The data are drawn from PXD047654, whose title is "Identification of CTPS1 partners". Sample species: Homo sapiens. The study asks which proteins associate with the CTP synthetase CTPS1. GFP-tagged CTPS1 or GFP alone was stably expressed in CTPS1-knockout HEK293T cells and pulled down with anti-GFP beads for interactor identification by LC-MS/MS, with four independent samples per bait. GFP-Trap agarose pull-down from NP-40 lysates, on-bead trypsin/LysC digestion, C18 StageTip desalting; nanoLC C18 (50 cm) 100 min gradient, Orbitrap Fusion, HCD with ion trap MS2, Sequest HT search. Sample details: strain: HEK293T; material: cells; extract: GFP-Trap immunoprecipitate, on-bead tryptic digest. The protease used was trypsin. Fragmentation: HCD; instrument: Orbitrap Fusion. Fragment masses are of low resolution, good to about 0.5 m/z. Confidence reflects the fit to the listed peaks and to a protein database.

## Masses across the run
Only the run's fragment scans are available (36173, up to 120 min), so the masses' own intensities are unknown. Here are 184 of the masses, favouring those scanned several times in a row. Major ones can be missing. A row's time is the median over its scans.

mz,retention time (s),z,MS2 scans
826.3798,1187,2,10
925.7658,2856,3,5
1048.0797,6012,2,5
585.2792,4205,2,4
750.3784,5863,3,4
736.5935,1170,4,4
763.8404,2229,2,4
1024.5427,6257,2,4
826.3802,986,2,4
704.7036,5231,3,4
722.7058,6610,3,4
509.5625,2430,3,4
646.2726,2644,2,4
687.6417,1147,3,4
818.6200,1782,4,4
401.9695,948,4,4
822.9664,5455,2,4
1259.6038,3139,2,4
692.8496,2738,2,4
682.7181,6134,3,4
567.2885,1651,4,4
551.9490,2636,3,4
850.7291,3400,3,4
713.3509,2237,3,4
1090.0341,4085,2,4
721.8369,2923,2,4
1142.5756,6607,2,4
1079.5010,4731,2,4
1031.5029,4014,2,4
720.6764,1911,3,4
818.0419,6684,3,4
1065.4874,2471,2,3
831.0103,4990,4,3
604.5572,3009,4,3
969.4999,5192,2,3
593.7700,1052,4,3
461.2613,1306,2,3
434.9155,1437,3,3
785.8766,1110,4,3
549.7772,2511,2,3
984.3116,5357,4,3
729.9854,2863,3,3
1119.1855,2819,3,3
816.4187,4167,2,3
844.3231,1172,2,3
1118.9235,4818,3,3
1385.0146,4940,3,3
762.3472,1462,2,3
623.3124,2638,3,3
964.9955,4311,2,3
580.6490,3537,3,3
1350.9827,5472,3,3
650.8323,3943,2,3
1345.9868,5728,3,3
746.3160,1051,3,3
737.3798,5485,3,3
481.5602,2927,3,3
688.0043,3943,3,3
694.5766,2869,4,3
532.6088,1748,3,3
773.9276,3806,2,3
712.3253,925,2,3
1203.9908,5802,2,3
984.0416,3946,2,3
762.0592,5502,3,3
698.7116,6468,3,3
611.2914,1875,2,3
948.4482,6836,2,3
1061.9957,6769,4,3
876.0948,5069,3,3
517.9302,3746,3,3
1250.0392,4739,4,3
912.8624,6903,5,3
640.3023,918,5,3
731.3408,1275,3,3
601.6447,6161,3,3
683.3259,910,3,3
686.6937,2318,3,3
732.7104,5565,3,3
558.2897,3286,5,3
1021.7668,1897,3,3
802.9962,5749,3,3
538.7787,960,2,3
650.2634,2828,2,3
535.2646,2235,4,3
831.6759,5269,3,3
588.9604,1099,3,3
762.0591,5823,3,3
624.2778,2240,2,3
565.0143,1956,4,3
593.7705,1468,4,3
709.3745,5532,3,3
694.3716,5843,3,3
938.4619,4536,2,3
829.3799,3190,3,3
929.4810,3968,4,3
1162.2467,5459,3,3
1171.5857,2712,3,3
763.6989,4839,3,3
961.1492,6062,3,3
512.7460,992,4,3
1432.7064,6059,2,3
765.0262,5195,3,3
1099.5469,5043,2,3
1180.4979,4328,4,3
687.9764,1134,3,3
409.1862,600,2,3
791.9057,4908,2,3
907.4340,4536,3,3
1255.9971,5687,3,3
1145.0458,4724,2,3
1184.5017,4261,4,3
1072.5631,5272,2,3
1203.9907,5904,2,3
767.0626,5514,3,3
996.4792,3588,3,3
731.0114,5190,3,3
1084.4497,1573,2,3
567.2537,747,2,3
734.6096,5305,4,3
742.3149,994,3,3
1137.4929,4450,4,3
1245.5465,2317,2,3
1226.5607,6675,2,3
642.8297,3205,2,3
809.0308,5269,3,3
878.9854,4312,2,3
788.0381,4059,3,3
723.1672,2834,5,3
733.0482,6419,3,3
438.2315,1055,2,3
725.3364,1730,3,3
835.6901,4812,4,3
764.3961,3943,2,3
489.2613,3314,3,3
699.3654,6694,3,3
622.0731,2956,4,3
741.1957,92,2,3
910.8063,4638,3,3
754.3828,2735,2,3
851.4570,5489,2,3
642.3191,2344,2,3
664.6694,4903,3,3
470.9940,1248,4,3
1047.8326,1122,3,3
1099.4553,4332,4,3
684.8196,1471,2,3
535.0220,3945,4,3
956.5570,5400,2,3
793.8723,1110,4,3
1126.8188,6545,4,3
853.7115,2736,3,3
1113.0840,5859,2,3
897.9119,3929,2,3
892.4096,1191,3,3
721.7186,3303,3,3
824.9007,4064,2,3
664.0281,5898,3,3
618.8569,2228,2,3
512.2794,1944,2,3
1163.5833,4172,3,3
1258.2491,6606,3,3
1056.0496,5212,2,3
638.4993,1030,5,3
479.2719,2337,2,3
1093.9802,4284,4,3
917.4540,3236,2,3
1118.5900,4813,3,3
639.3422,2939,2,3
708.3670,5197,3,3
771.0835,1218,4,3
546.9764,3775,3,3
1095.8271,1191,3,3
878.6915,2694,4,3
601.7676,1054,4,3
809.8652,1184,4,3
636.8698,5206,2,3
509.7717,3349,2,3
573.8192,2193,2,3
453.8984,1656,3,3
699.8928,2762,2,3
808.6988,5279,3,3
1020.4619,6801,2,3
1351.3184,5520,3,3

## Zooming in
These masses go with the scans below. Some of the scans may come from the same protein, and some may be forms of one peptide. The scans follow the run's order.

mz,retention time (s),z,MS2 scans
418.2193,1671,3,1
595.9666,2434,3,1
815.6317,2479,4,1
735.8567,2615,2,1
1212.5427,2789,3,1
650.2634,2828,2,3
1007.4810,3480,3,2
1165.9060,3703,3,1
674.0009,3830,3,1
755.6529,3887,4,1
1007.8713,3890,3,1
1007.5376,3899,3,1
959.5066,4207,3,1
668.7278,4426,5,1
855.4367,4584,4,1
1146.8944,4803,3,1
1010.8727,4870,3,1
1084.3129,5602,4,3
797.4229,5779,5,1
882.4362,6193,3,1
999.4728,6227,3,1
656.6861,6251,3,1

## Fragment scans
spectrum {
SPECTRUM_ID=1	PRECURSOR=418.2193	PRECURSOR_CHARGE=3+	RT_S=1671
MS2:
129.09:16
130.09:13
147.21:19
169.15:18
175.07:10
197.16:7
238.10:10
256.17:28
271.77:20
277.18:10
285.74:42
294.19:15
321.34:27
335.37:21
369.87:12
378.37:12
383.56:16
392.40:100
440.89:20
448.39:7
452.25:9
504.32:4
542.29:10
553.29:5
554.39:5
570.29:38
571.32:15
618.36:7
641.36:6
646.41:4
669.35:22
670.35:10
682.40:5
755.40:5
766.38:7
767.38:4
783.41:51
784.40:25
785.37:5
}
Peak assignments:
| m/z | ion |
|---|---|
| 147.21 | y1 |
| 783.41 | b8 |
| 392.40 | b8^2 |
| 440.89 | b9^2 |
| 129.09 | y1-H2O |
| 452.25 | y4-H2O |
| 784.40 | b8 iso1 |
Best hit: AADVEPSLPEPK
Confidence: fairly confident, 85%
Could also be: YKKFDEFFK as its M+1 isotope - doubtful, 5%
The evidence is split between these peptides.
Source protein: Nuclear pore complex-interacting protein family member B12 (NPIPB12, F8W0I5) (or a close relative)

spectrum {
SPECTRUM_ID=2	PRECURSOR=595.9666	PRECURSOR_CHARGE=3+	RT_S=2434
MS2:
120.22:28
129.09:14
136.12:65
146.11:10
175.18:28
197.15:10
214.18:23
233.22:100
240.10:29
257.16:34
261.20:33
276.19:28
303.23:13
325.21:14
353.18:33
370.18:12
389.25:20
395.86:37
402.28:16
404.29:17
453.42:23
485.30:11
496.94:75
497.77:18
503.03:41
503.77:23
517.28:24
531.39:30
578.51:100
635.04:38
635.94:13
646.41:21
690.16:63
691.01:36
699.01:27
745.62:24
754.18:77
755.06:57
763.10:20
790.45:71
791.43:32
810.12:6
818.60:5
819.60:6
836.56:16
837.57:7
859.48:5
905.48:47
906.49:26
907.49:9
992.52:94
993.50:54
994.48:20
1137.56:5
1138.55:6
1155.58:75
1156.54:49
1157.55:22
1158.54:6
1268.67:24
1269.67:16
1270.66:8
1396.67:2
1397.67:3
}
Peak assignments:
| m/z | ion |
|---|---|
| 175.18 | y1 |
| 303.23 | y2 |
| 402.28 | y3 |
| 531.39 | y4 |
| 646.41 | y5 |
| 790.45 | y7 |
| 395.86 | y7^2 |
| 905.48 | y8 |
| 453.42 | y8^2 |
| 992.52 | y9 |
| 496.94 | y9^2 |
| 1155.58 | y10 |
| 578.51 | y10^2 |
| 1268.67 | y11 |
| 635.04 | y11^2 |
| 1396.67 | y12 |
| 699.01 | y12^2 |
| 763.10 | y13^2 |
| 836.56 | y14^2 |
| 261.20 | b2 |
| 389.25 | b3 |
| 517.28 | b4 |
| 1137.56 | y10-H2O |
| 1138.55 | y10-NH3 |
| 233.22 | a2 |
| 120.22 | imm(F) |
| 136.12 | imm(Y) |
| 791.43 | y7 iso1 |
| 906.49 | y8 iso1 |
| 993.50 | y9 iso1 |
| 1156.54 | y10 iso1 |
| 1269.67 | y11 iso1 |
Best hit: LFQQIYSDGSDEVKR as its M+1 isotope
Confidence: fairly confident, 90%
Could also be: QKIFMQESDASNFLK - doubtful, 5%
The evidence is split between these peptides.
Source protein: Protein SGT1 homolog (SUGT1, Q9Y2Z0)

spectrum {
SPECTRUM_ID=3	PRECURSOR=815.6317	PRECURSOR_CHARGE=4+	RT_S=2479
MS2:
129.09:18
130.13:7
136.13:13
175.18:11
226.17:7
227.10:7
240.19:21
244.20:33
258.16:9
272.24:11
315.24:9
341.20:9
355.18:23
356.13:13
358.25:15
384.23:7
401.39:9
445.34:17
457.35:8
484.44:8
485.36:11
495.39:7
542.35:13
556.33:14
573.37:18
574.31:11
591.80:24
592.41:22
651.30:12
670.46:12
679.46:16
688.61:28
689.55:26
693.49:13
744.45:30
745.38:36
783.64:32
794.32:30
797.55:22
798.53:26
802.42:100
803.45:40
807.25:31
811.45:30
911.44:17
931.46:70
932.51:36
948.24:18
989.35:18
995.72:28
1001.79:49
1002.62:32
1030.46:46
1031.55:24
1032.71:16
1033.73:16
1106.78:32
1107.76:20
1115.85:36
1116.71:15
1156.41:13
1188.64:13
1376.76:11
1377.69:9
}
Peak assignments:
| m/z | ion |
|---|---|
| 244.20 | y2 |
| 358.25 | y3 |
| 445.34 | y4 |
| 573.37 | y5 |
| 745.38 | y7 |
| 802.42 | y8 |
| 931.46 | y9 |
| 1188.64 | y12 |
| 1376.76 | y14 |
| 1001.79 | y29^3 |
| 258.16 | b3 |
| 315.24 | b4 |
| 693.49 | b14^2 |
| 129.09 | y1-H2O |
| 226.17 | y2-H2O |
| 227.10 | y2-NH3 |
| 341.20 | y3-NH3 |
| 556.33 | y5-NH3 |
| 457.35 | y9-H2O^2 |
| 240.19 | b3-H2O |
| 384.23 | b5-H2O |
| 1030.46 | y10 or b11 |
| 1106.78 | b22-H2O^2 or y21-H2O^2 |
| 1115.85 | y21^2 or b22^2 |
| 811.45 | parent-H2O^4 |
| 803.45 | y8 iso1 |
| 932.51 | y9 iso1 |
| 1377.69 | y14 iso1 |
Best hit: GSLGSQGAKDEPEEELQKGMGTVEGGDQSNPK
Confidence: confident, 99%
Could also be: none close
Source protein: Treacle protein (TCOF1, Q13428)

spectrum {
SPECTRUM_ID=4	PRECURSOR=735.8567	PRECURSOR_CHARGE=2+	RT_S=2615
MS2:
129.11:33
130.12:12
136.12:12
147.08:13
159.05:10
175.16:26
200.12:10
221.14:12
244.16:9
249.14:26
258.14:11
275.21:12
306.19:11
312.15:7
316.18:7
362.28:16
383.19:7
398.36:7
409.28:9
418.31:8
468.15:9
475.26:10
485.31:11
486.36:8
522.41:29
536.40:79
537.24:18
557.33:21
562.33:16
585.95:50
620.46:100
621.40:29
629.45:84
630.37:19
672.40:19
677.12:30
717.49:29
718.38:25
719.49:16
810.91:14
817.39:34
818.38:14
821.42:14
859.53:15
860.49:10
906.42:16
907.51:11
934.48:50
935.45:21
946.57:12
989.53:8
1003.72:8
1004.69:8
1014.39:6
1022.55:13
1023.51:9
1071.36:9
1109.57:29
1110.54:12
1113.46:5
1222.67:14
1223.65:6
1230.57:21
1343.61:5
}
Peak assignments:
| m/z | ion |
|---|---|
| 175.16 | y1 |
| 312.15 | y2 |
| 383.19 | y3 |
| 859.53 | y7 |
| 1022.55 | y8 |
| 1109.57 | y9 |
| 1222.67 | y10 |
| 249.14 | b2 |
| 362.28 | b3 |
| 221.14 | a2 |
| 136.12 | imm(Y) |
| 860.49 | y7 iso1 |
| 1023.51 | y8 iso1 |
| 1110.54 | y9 iso1 |
| 1223.65 | y10 iso1 |
Best hit: M(+15.99)TLSYAEYLAHR
Confidence: fairly confident, 90%
Could also be: none close
Source protein: Nuclear protein AMMECR1 (AMMECR1, Q9Y4X0)

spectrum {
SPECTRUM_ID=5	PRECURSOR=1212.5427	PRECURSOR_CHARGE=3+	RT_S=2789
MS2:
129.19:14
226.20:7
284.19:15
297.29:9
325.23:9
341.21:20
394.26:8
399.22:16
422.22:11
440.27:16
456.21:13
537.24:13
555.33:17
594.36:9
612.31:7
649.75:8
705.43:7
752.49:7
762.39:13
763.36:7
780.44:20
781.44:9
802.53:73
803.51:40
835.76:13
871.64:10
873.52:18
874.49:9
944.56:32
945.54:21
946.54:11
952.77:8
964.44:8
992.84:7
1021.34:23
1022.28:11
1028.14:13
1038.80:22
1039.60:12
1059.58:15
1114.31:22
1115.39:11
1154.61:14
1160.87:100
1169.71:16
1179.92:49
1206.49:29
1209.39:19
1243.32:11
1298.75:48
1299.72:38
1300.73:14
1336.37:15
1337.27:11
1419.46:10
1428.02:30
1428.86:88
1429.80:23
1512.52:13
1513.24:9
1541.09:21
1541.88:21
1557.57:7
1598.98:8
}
Peak assignments: no assignments
Best hit: unidentified

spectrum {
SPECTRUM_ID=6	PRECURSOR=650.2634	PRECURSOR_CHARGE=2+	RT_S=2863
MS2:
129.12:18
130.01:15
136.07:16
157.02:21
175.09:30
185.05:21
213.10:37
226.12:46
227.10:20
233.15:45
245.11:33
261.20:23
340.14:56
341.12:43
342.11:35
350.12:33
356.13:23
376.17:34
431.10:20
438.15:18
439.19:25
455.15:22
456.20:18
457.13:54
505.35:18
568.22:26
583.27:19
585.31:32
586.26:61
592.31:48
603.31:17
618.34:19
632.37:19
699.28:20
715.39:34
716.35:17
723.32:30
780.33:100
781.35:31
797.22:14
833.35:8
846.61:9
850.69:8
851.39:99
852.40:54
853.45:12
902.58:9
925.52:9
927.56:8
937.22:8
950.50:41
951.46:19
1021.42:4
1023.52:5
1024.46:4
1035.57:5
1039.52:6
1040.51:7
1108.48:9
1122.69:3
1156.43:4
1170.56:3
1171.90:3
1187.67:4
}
Peak assignments:
| m/z | ion |
|---|---|
| 175.09 | y1 |
| 851.39 | y7 |
| 1039.52 | y9 |
| 261.20 | b2 |
| 780.33 | b7 |
| 157.02 | y1-H2O |
| 833.35 | y7-H2O |
| 1021.42 | y9-H2O |
| 431.10 | b4-H2O |
| 233.15 | a2 |
| 781.35 | b7 iso1 |
| 852.40 | y7 iso1 |
Best hit: (+42.01)-M(+15.99)ATSSM(+15.99)PESER
Confidence: fairly confident, 85%
Could also be: none close
Source protein: Isoform 2 of Zinc finger protein 335 (ZNF335, Q9H4Z2-2)

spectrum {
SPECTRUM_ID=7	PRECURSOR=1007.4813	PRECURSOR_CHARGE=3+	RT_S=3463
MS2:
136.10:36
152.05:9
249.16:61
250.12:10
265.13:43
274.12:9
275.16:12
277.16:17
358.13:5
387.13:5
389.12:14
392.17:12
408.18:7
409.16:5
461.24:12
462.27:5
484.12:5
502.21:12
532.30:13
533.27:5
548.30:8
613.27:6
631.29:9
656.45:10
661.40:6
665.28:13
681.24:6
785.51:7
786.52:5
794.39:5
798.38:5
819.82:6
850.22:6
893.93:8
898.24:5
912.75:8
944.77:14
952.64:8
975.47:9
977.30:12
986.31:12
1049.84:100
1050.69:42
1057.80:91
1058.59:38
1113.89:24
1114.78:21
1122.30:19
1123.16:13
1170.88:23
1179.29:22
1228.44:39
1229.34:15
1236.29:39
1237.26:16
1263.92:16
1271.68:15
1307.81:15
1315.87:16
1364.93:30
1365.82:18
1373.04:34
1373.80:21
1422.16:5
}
Peak assignments:
| m/z | ion |
|---|---|
| 986.31 | y17^2 |
| 1049.84 | y18^2 |
| 1315.87 | y22^2 |
| 1373.04 | y23^2 |
| 277.16 | b2 |
| 794.39 | b6 |
| 1179.29 | b9 |
| 249.16 | a2 |
| 1113.89 | y19^2 or b19^2 |
| 136.10 | imm(Y) |
Best hit: YLNFQQQKEIPDSAESLFSENETFR
Confidence: fairly confident, 85%
Could also be: none close
Source protein: Dynein axonemal heavy chain 17 (DNAH17, Q9UFH2)

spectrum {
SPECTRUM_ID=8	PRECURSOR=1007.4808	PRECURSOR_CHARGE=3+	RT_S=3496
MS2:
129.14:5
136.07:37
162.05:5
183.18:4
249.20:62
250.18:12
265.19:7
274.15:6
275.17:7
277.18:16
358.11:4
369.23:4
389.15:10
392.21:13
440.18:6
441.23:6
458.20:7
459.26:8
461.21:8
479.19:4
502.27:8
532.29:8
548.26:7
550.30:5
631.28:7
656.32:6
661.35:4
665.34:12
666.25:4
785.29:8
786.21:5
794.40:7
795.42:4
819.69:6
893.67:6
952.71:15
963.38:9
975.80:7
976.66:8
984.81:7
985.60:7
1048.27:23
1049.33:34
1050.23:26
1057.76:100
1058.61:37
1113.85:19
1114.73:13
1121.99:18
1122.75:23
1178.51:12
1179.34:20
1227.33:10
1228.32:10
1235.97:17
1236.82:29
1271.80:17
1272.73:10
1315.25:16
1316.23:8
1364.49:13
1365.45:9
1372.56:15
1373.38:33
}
Peak assignments:
| m/z | ion |
|---|---|
| 1315.25 | y22^2 |
| 794.40 | b6 |
| 1179.34 | b9 |
| 249.20 | a2 |
| 1113.85 | y19^2 or b19^2 |
| 1178.51 | y20^2 or b20^2 |
| 1372.56 | y23^2 or b11-NH3 |
| 136.07 | imm(Y) |
| 795.42 | b6 iso1 |
Best hit: YLNFQQQKEIPDSAESLFSENETFR
Confidence: fairly confident, 90%
Could also be: none close
Source protein: Dynein axonemal heavy chain 17 (DNAH17, Q9UFH2)

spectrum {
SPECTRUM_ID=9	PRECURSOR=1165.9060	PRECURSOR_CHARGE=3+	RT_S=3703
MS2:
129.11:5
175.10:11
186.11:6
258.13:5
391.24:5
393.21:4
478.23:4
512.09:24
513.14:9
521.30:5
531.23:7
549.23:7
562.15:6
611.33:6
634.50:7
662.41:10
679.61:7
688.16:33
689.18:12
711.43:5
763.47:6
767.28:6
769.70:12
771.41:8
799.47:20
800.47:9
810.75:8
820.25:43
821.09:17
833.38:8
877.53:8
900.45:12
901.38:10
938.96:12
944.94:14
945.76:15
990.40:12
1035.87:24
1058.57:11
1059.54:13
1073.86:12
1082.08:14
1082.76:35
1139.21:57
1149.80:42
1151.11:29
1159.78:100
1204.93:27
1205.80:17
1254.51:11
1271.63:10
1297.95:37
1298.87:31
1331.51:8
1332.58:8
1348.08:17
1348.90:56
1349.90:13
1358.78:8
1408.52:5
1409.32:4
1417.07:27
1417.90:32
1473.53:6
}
Peak assignments:
| m/z | ion |
|---|---|
| 175.10 | y1 |
| 512.09 | y9^2 |
| 688.16 | y13^2 |
| 769.70 | y14^2 |
| 820.25 | y15^2 |
| 877.53 | y16^2 |
| 990.40 | y18^2 |
| 1082.08 | y20^2 |
| 1139.21 | y21^2 |
| 1204.93 | y22^2 |
| 1254.51 | y23^2 |
| 1297.95 | y24^2 |
| 1348.08 | y25^2 |
| 1417.07 | y26^2 |
| 944.94 | y26^3 |
| 1473.53 | y27^2 |
| 391.24 | b4 |
| 478.23 | b5 |
| 549.23 | b6 |
| 662.41 | b7 |
| 799.47 | b8 |
| 900.45 | b9 |
| 1331.51 | b13 |
| 531.23 | b6-H2O |
| 521.30 | a6 |
| 771.41 | a8 |
| 1058.57 | a11 |
| 1073.86 | y30^3 or y20-NH3^2 |
| 800.47 | b8 iso1 |
| 1332.58 | b13 iso1 |
Best hit: TSSDSALHTSVMNPSPQDTYPGPTPPSILPSRR as its M+2 isotope
Confidence: leaning, 75%
Could also be: TSSDSALHTSVMN(+0.98)PSPQDTYPGPTPPSILPSRR as its M+1 isotope - doubtful, 15%; TSSDSALHTSVMNPSPQ(+0.98)DTYPGPTPPSILPSRR as its M+1 isotope - doubtful, 5%
Either deamidation, or the instrument picked a heavier isotope.
Source protein: CREB-regulated transcription coactivator 2 (CRTC2, Q53ET0)

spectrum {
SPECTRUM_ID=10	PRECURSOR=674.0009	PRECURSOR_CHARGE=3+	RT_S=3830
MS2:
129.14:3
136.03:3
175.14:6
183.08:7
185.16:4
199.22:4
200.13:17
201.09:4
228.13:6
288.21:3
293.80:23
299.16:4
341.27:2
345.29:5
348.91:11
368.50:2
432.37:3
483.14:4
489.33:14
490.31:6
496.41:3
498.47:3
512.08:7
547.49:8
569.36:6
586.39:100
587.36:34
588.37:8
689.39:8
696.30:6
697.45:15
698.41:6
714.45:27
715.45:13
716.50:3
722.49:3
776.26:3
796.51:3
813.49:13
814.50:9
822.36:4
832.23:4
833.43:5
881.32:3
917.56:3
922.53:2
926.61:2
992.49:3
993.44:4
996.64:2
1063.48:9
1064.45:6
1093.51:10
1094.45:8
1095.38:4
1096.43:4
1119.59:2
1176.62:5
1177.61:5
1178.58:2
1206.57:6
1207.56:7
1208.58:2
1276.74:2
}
Peak assignments:
| m/z | ion |
|---|---|
| 496.41 | y4 |
| 1207.56 | y11 |
| 586.39 | b5 |
| 293.80 | b5^2 |
| 714.45 | b6 |
| 813.49 | b7 |
| 926.61 | b8 |
| 696.30 | b6-H2O |
| 697.45 | b6-NH3 |
| 200.13 | a2 |
| 348.91 | y3 or b6-H2O^2 |
| 587.36 | b5 iso1 |
| 698.41 | b6-NH3 iso1 |
| 715.45 | b6 iso1 |
| 814.50 | b7 iso1 |
Best hit: QVSRDQVLDNAAVQFCAR
Confidence: fairly confident, 90%
Could also be: none close
Source protein: Cell division control protein 6 homolog (CDC6, Q99741)

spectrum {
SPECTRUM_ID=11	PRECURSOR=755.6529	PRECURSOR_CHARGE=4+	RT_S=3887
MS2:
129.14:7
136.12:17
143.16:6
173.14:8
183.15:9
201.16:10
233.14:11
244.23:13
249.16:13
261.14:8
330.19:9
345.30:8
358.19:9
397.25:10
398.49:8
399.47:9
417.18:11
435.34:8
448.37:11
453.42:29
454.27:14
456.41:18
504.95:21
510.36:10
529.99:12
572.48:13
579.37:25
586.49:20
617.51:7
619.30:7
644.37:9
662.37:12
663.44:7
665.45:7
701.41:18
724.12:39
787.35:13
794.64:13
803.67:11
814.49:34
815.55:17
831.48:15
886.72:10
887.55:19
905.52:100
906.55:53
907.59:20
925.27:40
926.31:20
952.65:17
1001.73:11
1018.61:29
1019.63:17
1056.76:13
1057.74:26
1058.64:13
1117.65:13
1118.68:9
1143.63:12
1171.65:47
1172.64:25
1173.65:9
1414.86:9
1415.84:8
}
Peak assignments:
| m/z | ion |
|---|---|
| 244.23 | y2 |
| 345.30 | y3 |
| 579.37 | y5 |
| 905.52 | y8 |
| 453.42 | y8^2 |
| 1018.61 | y9 |
| 1117.65 | y10 |
| 1414.86 | y13 |
| 925.27 | y17^2 |
| 201.16 | b2 |
| 417.18 | b4 |
| 701.41 | b6 |
| 814.49 | b7 |
| 456.41 | b8^2 |
| 504.95 | b9^2 |
| 1171.65 | b10 |
| 586.49 | b10^2 |
| 803.67 | b14^2 |
| 1001.73 | b18^2 |
| 129.14 | y1-H2O |
| 887.55 | y8-H2O |
| 183.15 | b2-H2O |
| 1143.63 | a10 |
| 136.12 | imm(Y) |
| 815.55 | b7 iso1 |
| 906.55 | y8 iso1 |
| 1019.63 | y9 iso1 |
| 1118.68 | y10 iso1 |
| 1172.64 | b10 iso1 |
| 1415.84 | y13 iso1 |
Best hit: LSTDQRLPPYPYSSPSLVLPTQPHTPK
Confidence: confident, 99%
Could also be: none close
Source protein: CREB-regulated transcription coactivator 2 (CRTC2, Q53ET0)

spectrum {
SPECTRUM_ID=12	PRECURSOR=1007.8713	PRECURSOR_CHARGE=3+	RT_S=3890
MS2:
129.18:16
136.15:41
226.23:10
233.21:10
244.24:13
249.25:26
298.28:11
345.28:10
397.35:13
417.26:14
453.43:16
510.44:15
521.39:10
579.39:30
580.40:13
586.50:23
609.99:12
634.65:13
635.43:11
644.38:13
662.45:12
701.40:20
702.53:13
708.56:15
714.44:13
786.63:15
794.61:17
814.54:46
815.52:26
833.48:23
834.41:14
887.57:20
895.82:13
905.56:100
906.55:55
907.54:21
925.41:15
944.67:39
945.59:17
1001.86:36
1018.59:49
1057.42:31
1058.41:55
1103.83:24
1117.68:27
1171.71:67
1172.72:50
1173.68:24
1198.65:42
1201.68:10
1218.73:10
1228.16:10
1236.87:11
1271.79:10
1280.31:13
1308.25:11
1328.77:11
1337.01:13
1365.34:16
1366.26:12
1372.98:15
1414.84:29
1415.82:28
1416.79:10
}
Peak assignments:
| m/z | ion |
|---|---|
| 244.24 | y2 |
| 345.28 | y3 |
| 579.39 | y5 |
| 905.56 | y8 |
| 453.43 | y8^2 |
| 1018.59 | y9 |
| 1117.68 | y10 |
| 1414.84 | y13 |
| 925.41 | y17^2 |
| 1103.83 | y20^2 |
| 417.26 | b4 |
| 701.40 | b6 |
| 814.54 | b7 |
| 1171.71 | b10 |
| 586.50 | b10^2 |
| 895.82 | b16^2 |
| 1058.41 | b19^2 |
| 129.18 | y1-H2O |
| 226.23 | y2-H2O |
| 887.57 | y8-H2O |
| 794.61 | b14-H2O^2 |
| 136.15 | imm(Y) |
| 580.40 | y5 iso1 |
| 815.52 | b7 iso1 |
| 906.55 | y8 iso1 |
| 1172.72 | b10 iso1 |
| 1415.82 | y13 iso1 |
Best hit: LSTDQRLPPYPYSSPSLVLPTQPHTPK as its M+2 isotope
Confidence: confident, 99%
Could also be: none close
Source protein: CREB-regulated transcription coactivator 2 (CRTC2, Q53ET0)

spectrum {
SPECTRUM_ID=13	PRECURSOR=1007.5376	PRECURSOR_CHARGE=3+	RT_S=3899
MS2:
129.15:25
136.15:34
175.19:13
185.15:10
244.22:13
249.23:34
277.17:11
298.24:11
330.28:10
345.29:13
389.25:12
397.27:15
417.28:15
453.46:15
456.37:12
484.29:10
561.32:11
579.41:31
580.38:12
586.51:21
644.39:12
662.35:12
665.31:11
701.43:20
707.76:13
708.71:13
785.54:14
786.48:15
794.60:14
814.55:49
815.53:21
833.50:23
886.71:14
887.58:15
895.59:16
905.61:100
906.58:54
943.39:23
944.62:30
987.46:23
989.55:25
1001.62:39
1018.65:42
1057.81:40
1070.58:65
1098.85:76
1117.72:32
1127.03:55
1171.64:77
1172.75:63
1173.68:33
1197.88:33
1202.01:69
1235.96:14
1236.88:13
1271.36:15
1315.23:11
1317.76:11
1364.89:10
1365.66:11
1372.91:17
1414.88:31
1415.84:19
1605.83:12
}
Peak assignments:
| m/z | ion |
|---|---|
| 244.22 | y2 |
| 345.29 | y3 |
| 579.41 | y5 |
| 905.61 | y8 |
| 453.46 | y8^2 |
| 1018.65 | y9 |
| 1117.72 | y10 |
| 1317.76 | y12 |
| 1414.88 | y13 |
| 417.28 | b4 |
| 701.43 | b6 |
| 814.55 | b7 |
| 456.37 | b8^2 |
| 1171.64 | b10 |
| 586.51 | b10^2 |
| 1605.83 | b14 |
| 895.59 | b16^2 |
| 129.15 | y1-H2O |
| 561.32 | y5-H2O |
| 887.58 | y8-H2O |
| 794.60 | b14-H2O^2 |
| 389.25 | a4 |
| 136.15 | imm(Y) |
| 580.38 | y5 iso1 |
| 815.53 | b7 iso1 |
| 906.58 | y8 iso1 |
| 1172.75 | b10 iso1 |
| 1415.84 | y13 iso1 |
Best hit: LSTDQRLPPYPYSSPSLVLPTQPHTPK as its M+1 isotope
Confidence: confident, 99%
Could also be: none close
Source protein: CREB-regulated transcription coactivator 2 (CRTC2, Q53ET0)

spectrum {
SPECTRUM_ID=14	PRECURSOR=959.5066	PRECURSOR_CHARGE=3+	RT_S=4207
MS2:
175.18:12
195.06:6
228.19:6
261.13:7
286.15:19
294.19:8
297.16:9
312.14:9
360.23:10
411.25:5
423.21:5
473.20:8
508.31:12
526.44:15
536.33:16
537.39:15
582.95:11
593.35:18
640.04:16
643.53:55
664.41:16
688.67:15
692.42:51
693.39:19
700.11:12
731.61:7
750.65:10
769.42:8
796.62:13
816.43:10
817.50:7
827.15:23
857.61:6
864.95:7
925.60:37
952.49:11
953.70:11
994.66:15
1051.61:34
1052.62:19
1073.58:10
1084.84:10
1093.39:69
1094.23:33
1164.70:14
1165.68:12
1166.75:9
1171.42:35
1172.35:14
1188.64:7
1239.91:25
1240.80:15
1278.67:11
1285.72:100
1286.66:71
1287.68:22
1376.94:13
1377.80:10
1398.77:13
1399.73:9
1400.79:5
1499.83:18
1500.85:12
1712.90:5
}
Peak assignments:
| m/z | ion |
|---|---|
| 175.18 | y1 |
| 312.14 | y2 |
| 411.25 | y3 |
| 816.43 | y6 |
| 1073.58 | y8 |
| 1188.64 | y9 |
| 1285.72 | y10 |
| 643.53 | y10^2 |
| 1398.77 | y11 |
| 700.11 | y11^2 |
| 1499.83 | y12 |
| 750.65 | y12^2 |
| 1712.90 | y14 |
| 1093.39 | y18^2 |
| 1171.42 | y20^2 |
| 1239.91 | y21^2 |
| 827.15 | y21^3 |
| 286.15 | b3 |
| 536.33 | b5 |
| 593.35 | b6 |
| 297.16 | b6^2 |
| 692.42 | b7 |
| 952.49 | b9 |
| 1051.61 | b10 |
| 526.44 | b10^2 |
| 1164.70 | b11 |
| 582.95 | b11^2 |
| 1278.67 | b12 |
| 640.04 | b12^2 |
| 796.62 | b15^2 |
| 294.19 | y2-H2O |
| 508.31 | a5 |
| 664.41 | a7 |
| 953.70 | parent-H2O^3 |
| 693.39 | b7 iso1 |
| 1052.62 | b10 iso1 |
| 1165.68 | b11 iso1 |
| 1286.66 | y10 iso1 |
| 1399.73 | y11 iso1 |
| 1500.85 | y12 iso1 |
Best hit: GIDIHGVPYVINVTLPDEKQNYVHR
Confidence: confident, 99%
Could also be: none close
Source protein: ATP-dependent RNA helicase DDX1 (DDX1, Q92499)

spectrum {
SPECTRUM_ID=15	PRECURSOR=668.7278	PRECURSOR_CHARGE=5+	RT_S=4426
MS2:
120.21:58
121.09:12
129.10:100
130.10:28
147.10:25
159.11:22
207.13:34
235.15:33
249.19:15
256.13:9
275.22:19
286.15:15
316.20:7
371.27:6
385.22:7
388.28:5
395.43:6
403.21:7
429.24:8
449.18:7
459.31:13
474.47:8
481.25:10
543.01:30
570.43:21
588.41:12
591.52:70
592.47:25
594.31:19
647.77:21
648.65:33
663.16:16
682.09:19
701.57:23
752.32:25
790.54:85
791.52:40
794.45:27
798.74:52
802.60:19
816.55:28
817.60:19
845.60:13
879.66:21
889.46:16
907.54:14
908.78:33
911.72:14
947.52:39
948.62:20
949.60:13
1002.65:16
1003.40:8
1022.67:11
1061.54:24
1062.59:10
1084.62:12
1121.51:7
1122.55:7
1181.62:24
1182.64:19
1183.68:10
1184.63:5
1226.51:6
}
Peak assignments:
| m/z | ion |
|---|---|
| 147.10 | y1 |
| 275.22 | y2 |
| 388.28 | y3 |
| 459.31 | y4 |
| 588.41 | y5 |
| 701.57 | y6 |
| 816.55 | y7 |
| 947.52 | y8 |
| 474.47 | y8^2 |
| 1084.62 | y9 |
| 543.01 | y9^2 |
| 1181.62 | y10 |
| 591.52 | y10^2 |
| 790.54 | y14^2 |
| 235.15 | b2 |
| 798.74 | b22^3 |
| 1022.67 | b28^3 |
| 129.10 | y1-H2O |
| 371.27 | y3-NH3 |
| 845.60 | y15-H2O^2 |
| 316.20 | b3-H2O |
| 907.54 | b17-H2O^2 |
| 207.13 | a2 |
| 570.43 | y5-H2O or y15^3 |
| 120.21 | imm(F) |
| 817.60 | y7 iso1 |
| 948.62 | y8 iso1 |
| 1182.64 | y10 iso1 |
Best hit: FSVCVLGDQQHCDEAKAVDIPHMDIEALKK
Confidence: confident, 99%
Could also be: none close
Source protein: Large ribosomal subunit protein uL1 (RPL10A, P62906)

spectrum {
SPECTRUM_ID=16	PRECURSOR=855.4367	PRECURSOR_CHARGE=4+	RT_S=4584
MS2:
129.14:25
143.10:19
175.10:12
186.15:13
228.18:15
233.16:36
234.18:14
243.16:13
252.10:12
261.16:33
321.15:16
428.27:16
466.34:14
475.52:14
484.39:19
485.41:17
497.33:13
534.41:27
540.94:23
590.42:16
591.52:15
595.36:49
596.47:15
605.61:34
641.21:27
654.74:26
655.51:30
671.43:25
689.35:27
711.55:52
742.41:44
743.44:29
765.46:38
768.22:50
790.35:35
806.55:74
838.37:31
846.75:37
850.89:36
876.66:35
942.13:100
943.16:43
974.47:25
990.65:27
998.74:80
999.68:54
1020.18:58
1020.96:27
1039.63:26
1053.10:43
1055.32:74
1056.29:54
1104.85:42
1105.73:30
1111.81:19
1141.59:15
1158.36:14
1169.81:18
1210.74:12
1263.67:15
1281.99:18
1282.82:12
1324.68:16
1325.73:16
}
Peak assignments:
| m/z | ion |
|---|---|
| 321.15 | y3 |
| 534.41 | y5 |
| 671.43 | y6 |
| 742.41 | y7 |
| 428.27 | y8^2 |
| 1055.32 | y10 |
| 1158.36 | y11 |
| 1169.81 | y21^2 |
| 261.16 | b2 |
| 497.33 | b4 |
| 838.37 | b7 |
| 484.39 | b8^2 |
| 540.94 | b9^2 |
| 605.61 | b10^2 |
| 654.74 | b11^2 |
| 711.55 | b12^2 |
| 768.22 | b13^2 |
| 590.42 | b15^3 |
| 942.13 | b16^2 |
| 129.14 | y1-H2O |
| 990.65 | y18-H2O^2 |
| 243.16 | b2-H2O |
| 233.16 | a2 |
| 850.89 | parent-H2O^4 |
| 1056.29 | y10 iso1 |
Best hit: FLVHNVKELEVLLMCNKSYCAEIAHNVSSK
Confidence: confident, 99%
Could also be: none close
Source protein: Large ribosomal subunit protein eL32 (RPL32, P62910)

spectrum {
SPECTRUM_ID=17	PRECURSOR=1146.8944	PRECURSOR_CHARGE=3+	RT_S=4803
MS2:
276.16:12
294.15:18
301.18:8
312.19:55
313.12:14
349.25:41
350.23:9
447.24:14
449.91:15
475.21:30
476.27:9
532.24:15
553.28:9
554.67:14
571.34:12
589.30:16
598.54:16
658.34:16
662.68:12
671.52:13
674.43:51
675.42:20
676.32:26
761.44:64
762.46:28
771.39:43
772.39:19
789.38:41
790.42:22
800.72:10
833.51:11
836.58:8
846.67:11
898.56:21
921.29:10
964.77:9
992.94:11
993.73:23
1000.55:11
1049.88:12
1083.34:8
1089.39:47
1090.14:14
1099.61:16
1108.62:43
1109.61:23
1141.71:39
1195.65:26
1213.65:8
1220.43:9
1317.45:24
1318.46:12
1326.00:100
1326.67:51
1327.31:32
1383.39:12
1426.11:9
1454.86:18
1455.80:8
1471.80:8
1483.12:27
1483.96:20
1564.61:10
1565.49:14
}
Peak assignments:
| m/z | ion |
|---|---|
| 349.25 | y3 |
| 674.43 | y6 |
| 761.44 | y7 |
| 898.56 | y8 |
| 449.91 | y8^2 |
| 1108.62 | y10 |
| 1195.65 | y11 |
| 921.29 | y17^2 |
| 964.77 | y18^2 |
| 1220.43 | y23^2 |
| 1326.00 | y25^2 |
| 1426.11 | y27^2 |
| 1483.12 | y29^2 |
| 1564.61 | y30^2 |
| 312.19 | b3 |
| 475.21 | b4 |
| 532.24 | b5 |
| 589.30 | b6 |
| 676.32 | b7 |
| 789.38 | b8 |
| 1000.55 | b10 |
| 1099.61 | b11 |
| 1213.65 | b12 |
| 671.52 | b13^2 |
| 1383.39 | b27^2 |
| 294.15 | b3-H2O |
| 571.34 | b6-H2O |
| 658.34 | b7-H2O |
| 771.39 | b8-H2O |
| 447.24 | y4-NH3 or a4 |
| 598.54 | y11^2 or b12-H2O^2 |
| 662.68 | y19^3 or y12^2 |
| 992.94 | y19^2 or b29^3 |
| 1049.88 | y20^2 or b21-H2O^2 |
| 350.23 | y3 iso1 |
| 476.27 | b4 iso1 |
| 675.42 | y6 iso1 |
| 762.46 | y7 iso1 |
| 772.39 | b8-H2O iso1 |
| 790.42 | b8 iso1 |
| 1109.61 | y10 iso1 |
Best hit: SSHYGGSLPNVNQIGSGLAEFQSPLHSPLDSSR
Confidence: confident, 99%
Could also be: none close
Source protein: CREB-regulated transcription coactivator 2 (CRTC2, Q53ET0)

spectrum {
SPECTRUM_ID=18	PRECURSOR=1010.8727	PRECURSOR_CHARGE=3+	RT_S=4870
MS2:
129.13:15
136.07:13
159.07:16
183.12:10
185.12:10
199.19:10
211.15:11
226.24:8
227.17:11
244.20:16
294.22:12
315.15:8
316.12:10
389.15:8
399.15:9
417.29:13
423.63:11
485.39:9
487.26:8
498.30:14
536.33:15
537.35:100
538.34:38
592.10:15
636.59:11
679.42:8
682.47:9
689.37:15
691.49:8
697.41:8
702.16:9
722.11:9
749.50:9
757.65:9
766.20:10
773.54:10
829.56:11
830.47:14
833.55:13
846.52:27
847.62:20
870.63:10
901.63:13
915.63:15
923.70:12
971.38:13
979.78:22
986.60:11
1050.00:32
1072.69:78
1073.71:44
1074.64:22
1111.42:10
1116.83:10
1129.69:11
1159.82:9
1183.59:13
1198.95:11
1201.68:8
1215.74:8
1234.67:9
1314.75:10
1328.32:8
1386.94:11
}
Peak assignments:
| m/z | ion |
|---|---|
| 244.20 | y2 |
| 537.35 | y5 |
| 636.59 | y6 |
| 749.50 | y7 |
| 846.52 | y8 |
| 1072.69 | y10 |
| 1386.94 | y12 |
| 316.12 | b3 |
| 417.29 | b4 |
| 773.54 | b7 |
| 901.63 | b8 |
| 915.63 | b15^2 |
| 979.78 | b16^2 |
| 129.13 | y1-H2O |
| 226.24 | y2-H2O |
| 227.17 | y2-NH3 |
| 829.56 | y8-NH3 |
| 870.63 | y15-H2O^2 |
| 185.12 | b2-H2O |
| 399.15 | b4-H2O |
| 498.30 | b5-H2O |
| 159.07 | imm(W) |
| 538.34 | y5 iso1 |
| 1073.71 | y10 iso1 |
Best hit: SDLTVKEKEELIEEWQPEPLVPPVPK as its M+1 isotope
Confidence: tentative, 60%
Could also be: SDLTVKEKEELIEEWQ(+0.98)PEPLVPPVPK - doubtful, 30%
Either deamidation, or the instrument picked a heavier isotope.
Source protein: Serine palmitoyltransferase 1 (SPTLC1, O15269)

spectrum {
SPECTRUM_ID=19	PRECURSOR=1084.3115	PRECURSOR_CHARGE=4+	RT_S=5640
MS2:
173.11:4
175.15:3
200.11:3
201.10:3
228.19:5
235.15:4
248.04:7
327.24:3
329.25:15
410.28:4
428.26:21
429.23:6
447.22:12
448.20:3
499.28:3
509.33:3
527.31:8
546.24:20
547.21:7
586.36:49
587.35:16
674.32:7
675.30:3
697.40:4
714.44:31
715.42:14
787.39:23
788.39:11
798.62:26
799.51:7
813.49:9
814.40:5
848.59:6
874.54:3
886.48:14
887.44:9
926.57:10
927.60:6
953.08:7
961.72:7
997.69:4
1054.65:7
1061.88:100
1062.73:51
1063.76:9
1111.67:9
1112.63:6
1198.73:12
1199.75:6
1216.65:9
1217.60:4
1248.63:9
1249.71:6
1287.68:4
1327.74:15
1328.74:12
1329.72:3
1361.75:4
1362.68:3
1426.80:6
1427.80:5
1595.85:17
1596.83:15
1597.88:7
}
Peak assignments: no assignments
Best hit: unidentified

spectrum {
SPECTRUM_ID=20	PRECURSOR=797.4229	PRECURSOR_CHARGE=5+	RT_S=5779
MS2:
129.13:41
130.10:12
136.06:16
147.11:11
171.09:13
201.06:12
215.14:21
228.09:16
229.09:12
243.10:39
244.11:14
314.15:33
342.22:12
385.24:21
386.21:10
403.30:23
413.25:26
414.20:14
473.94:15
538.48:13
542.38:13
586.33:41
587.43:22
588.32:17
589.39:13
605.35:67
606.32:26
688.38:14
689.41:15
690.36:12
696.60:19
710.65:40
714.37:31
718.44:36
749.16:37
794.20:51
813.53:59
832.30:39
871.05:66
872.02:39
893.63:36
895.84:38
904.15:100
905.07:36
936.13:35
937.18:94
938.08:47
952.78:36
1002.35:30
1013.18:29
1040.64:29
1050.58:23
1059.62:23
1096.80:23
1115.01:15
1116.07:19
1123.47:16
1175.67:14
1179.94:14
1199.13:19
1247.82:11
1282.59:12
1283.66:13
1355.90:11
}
Peak assignments:
| m/z | ion |
|---|---|
| 147.11 | y1 |
| 403.30 | y3 |
| 605.35 | y5 |
| 718.44 | y6 |
| 1175.67 | y10 |
| 813.53 | y14^2 |
| 1040.64 | y18^2 |
| 243.10 | b2 |
| 314.15 | b3 |
| 413.25 | b4 |
| 710.65 | b13^2 |
| 952.78 | b18^2 |
| 1002.35 | b19^2 |
| 1123.47 | b21^2 |
| 749.16 | b21^3 |
| 1179.94 | b22^2 |
| 871.05 | b24^3 |
| 904.15 | b25^3 |
| 937.18 | b26^3 |
| 1013.18 | b28^3 |
| 129.13 | y1-H2O |
| 215.14 | a2 |
| 385.24 | y3-H2O or a4 |
| 1096.80 | b10 or y19^2 |
| 1282.59 | b12 or y23^2 |
| 794.20 | parent-H2O^5 |
| 606.32 | y5 iso1 |
Best hit: LEAVVKDLIDEGHAATQLVNQLHDVVVENN(+0.98)LSDKQK
Confidence: tentative, 60%
Could also be: LEAVVKDLIDEGHAATQLVNQLHDVVVEN(+0.98)NLSDKQK - doubtful, 35%
Same sequence; the site is what is uncertain.
Source protein: Replication factor C subunit 4 (RFC4, P35249)

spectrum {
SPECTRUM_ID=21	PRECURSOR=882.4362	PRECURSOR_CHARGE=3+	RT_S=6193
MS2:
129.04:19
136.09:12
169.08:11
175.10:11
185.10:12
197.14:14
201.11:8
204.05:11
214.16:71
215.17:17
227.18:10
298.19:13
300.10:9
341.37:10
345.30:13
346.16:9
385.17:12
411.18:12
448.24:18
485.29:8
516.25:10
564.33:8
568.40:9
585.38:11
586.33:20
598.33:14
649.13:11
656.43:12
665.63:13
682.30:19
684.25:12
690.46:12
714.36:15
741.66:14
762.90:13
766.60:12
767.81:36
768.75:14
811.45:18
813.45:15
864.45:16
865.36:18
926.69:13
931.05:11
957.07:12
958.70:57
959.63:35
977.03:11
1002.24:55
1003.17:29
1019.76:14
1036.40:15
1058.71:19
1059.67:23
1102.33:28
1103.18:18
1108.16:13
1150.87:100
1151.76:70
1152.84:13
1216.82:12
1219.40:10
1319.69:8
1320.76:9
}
Peak assignments:
| m/z | ion |
|---|---|
| 204.05 | y2 |
| 448.24 | y4 |
| 1019.76 | y8 |
| 1319.69 | y11 |
| 958.70 | y16^2 |
| 1002.24 | y17^2 |
| 1058.71 | y18^2 |
| 1102.33 | y19^2 |
| 1150.87 | y20^2 |
| 767.81 | y20^3 |
| 214.16 | b2 |
| 345.30 | b3 |
| 762.90 | b14^2 |
| 813.45 | b15^2 |
| 129.04 | y1-H2O |
| 197.14 | b2-NH3 |
Best hit: VNMPSLSPAELWQATNRWDLMGK as its M+1 isotope
Confidence: tentative, 60%
Could also be: VNMPSLSPAELWQ(+0.98)ATNRWDLMGK - doubtful, 15%; VNMPSLSPAELWQATN(+0.98)RWDLMGK - doubtful, 5%
Source protein: Probable proline--tRNA ligase, mitochondrial (PARS2, Q7L3T8), if the peptide is right

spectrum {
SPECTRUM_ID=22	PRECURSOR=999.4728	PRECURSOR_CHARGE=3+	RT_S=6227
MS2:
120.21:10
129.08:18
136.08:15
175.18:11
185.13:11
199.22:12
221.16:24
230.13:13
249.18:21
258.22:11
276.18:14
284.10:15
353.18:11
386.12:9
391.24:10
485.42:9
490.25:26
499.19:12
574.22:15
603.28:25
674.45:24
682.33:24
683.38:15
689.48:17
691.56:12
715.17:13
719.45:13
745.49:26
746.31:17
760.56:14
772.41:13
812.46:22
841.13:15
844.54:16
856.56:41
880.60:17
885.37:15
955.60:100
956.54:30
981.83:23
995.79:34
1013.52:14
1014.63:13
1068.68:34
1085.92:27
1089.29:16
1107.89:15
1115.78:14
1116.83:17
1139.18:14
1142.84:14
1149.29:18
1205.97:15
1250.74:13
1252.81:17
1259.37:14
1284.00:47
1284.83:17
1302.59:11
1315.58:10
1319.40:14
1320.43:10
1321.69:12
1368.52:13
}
Peak assignments: no assignments
Best hit: unknown

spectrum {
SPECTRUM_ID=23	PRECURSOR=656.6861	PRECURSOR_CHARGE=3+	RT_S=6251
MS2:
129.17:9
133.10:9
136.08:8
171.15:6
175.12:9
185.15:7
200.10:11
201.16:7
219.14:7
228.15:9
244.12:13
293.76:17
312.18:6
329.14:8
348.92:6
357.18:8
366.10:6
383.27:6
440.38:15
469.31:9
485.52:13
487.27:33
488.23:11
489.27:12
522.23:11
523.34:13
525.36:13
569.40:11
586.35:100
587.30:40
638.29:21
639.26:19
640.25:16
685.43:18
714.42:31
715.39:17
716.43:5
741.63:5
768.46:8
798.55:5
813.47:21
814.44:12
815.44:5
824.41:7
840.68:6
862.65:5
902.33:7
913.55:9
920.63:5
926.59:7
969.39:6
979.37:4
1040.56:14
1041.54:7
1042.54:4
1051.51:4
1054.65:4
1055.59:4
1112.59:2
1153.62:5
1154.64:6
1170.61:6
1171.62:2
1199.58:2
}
Peak assignments:
| m/z | ion |
|---|---|
| 175.12 | y1 |
| 487.27 | y5 |
| 586.35 | y6 |
| 293.76 | y6^2 |
| 685.43 | y7 |
| 798.55 | y8 |
| 913.55 | y9 |
| 244.12 | b2 |
| 357.18 | b3 |
| 1055.59 | b10 |
| 1170.61 | b11 |
| 741.63 | b14^2 |
| 312.18 | y3-NH3 |
| 469.31 | y5-H2O |
| 569.40 | y6-NH3 |
| 525.36 | b5-H2O |
| 638.29 | b6-H2O |
| 768.46 | b7-NH3 |
| 329.14 | y3 or a3 |
| 488.23 | y5 iso1 |
| 587.30 | y6 iso1 |
| 1171.62 | b11 iso1 |
Best hit: DQLSVLENGVDIVVGTPGR
Confidence: confident, 99%
Could also be: none close
Source protein: ATP-dependent RNA helicase DDX1 (DDX1, Q92499)

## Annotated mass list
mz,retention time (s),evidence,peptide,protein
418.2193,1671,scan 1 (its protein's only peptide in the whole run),AADVEPSLPEPK,NPIPB12 (or a close relative) (rests on one peptide)
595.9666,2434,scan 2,LFQQIYSDGSDEVKR as its M+1 isotope,SUGT1
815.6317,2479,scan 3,GSLGSQGAKDEPEEELQKGMGTVEGGDQSNPK,TCOF1
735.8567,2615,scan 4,M(+15.99)TLSYAEYLAHR,AMMECR1
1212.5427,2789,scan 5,unknown,-
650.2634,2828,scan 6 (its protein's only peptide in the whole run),(+42.01)-M(+15.99)ATSSM(+15.99)PESER,ZNF335 (rests on one peptide)
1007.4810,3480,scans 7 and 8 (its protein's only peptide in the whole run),YLNFQQQKEIPDSAESLFSENETFR,DNAH17 (rests on one peptide)
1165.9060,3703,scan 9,TSSDSALHTSVMNPSPQDTYPGPTPPSILPSRR as its M+2 isotope (uncertain),CRTC2
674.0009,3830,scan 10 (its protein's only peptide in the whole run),QVSRDQVLDNAAVQFCAR,CDC6 (rests on one peptide)
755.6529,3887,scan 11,LSTDQRLPPYPYSSPSLVLPTQPHTPK,CRTC2
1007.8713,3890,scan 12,LSTDQRLPPYPYSSPSLVLPTQPHTPK as its M+2 isotope,CRTC2
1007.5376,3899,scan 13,LSTDQRLPPYPYSSPSLVLPTQPHTPK as its M+1 isotope,CRTC2
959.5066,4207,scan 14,GIDIHGVPYVINVTLPDEKQNYVHR,DDX1
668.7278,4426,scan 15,FSVCVLGDQQHCDEAKAVDIPHMDIEALKK,RPL10A
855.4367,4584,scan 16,FLVHNVKELEVLLMCNKSYCAEIAHNVSSK,RPL32
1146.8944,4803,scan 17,SSHYGGSLPNVNQIGSGLAEFQSPLHSPLDSSR,CRTC2
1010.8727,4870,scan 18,SDLTVKEKEELIEEWQPEPLVPPVPK as its M+1 isotope (uncertain),SPTLC1
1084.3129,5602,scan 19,unknown,-
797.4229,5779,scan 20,LEAVVKDLIDEGHAATQLVNQLHDVVVENN(+0.98)LSDKQK (site uncertain),RFC4
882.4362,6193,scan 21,VNMPSLSPAELWQATNRWDLMGK as its M+1 isotope (uncertain),"PARS2, if the peptide is right"
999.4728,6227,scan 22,unknown,-
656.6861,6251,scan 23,DQLSVLENGVDIVVGTPGR,DDX1

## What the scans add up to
- Scans 9, 11, 12, 13 and 17: 3 peptides of CREB-regulated transcription coactivator 2 (CRTC2, Q53ET0). These scans cover residues 64-96, 169-201 and 477-503 of its 693 residues.
- Scans 14 and 23: 2 peptides of ATP-dependent RNA helicase DDX1 (DDX1, Q92499). These scans cover residues 331-349 and 578-602 of its 740 residues.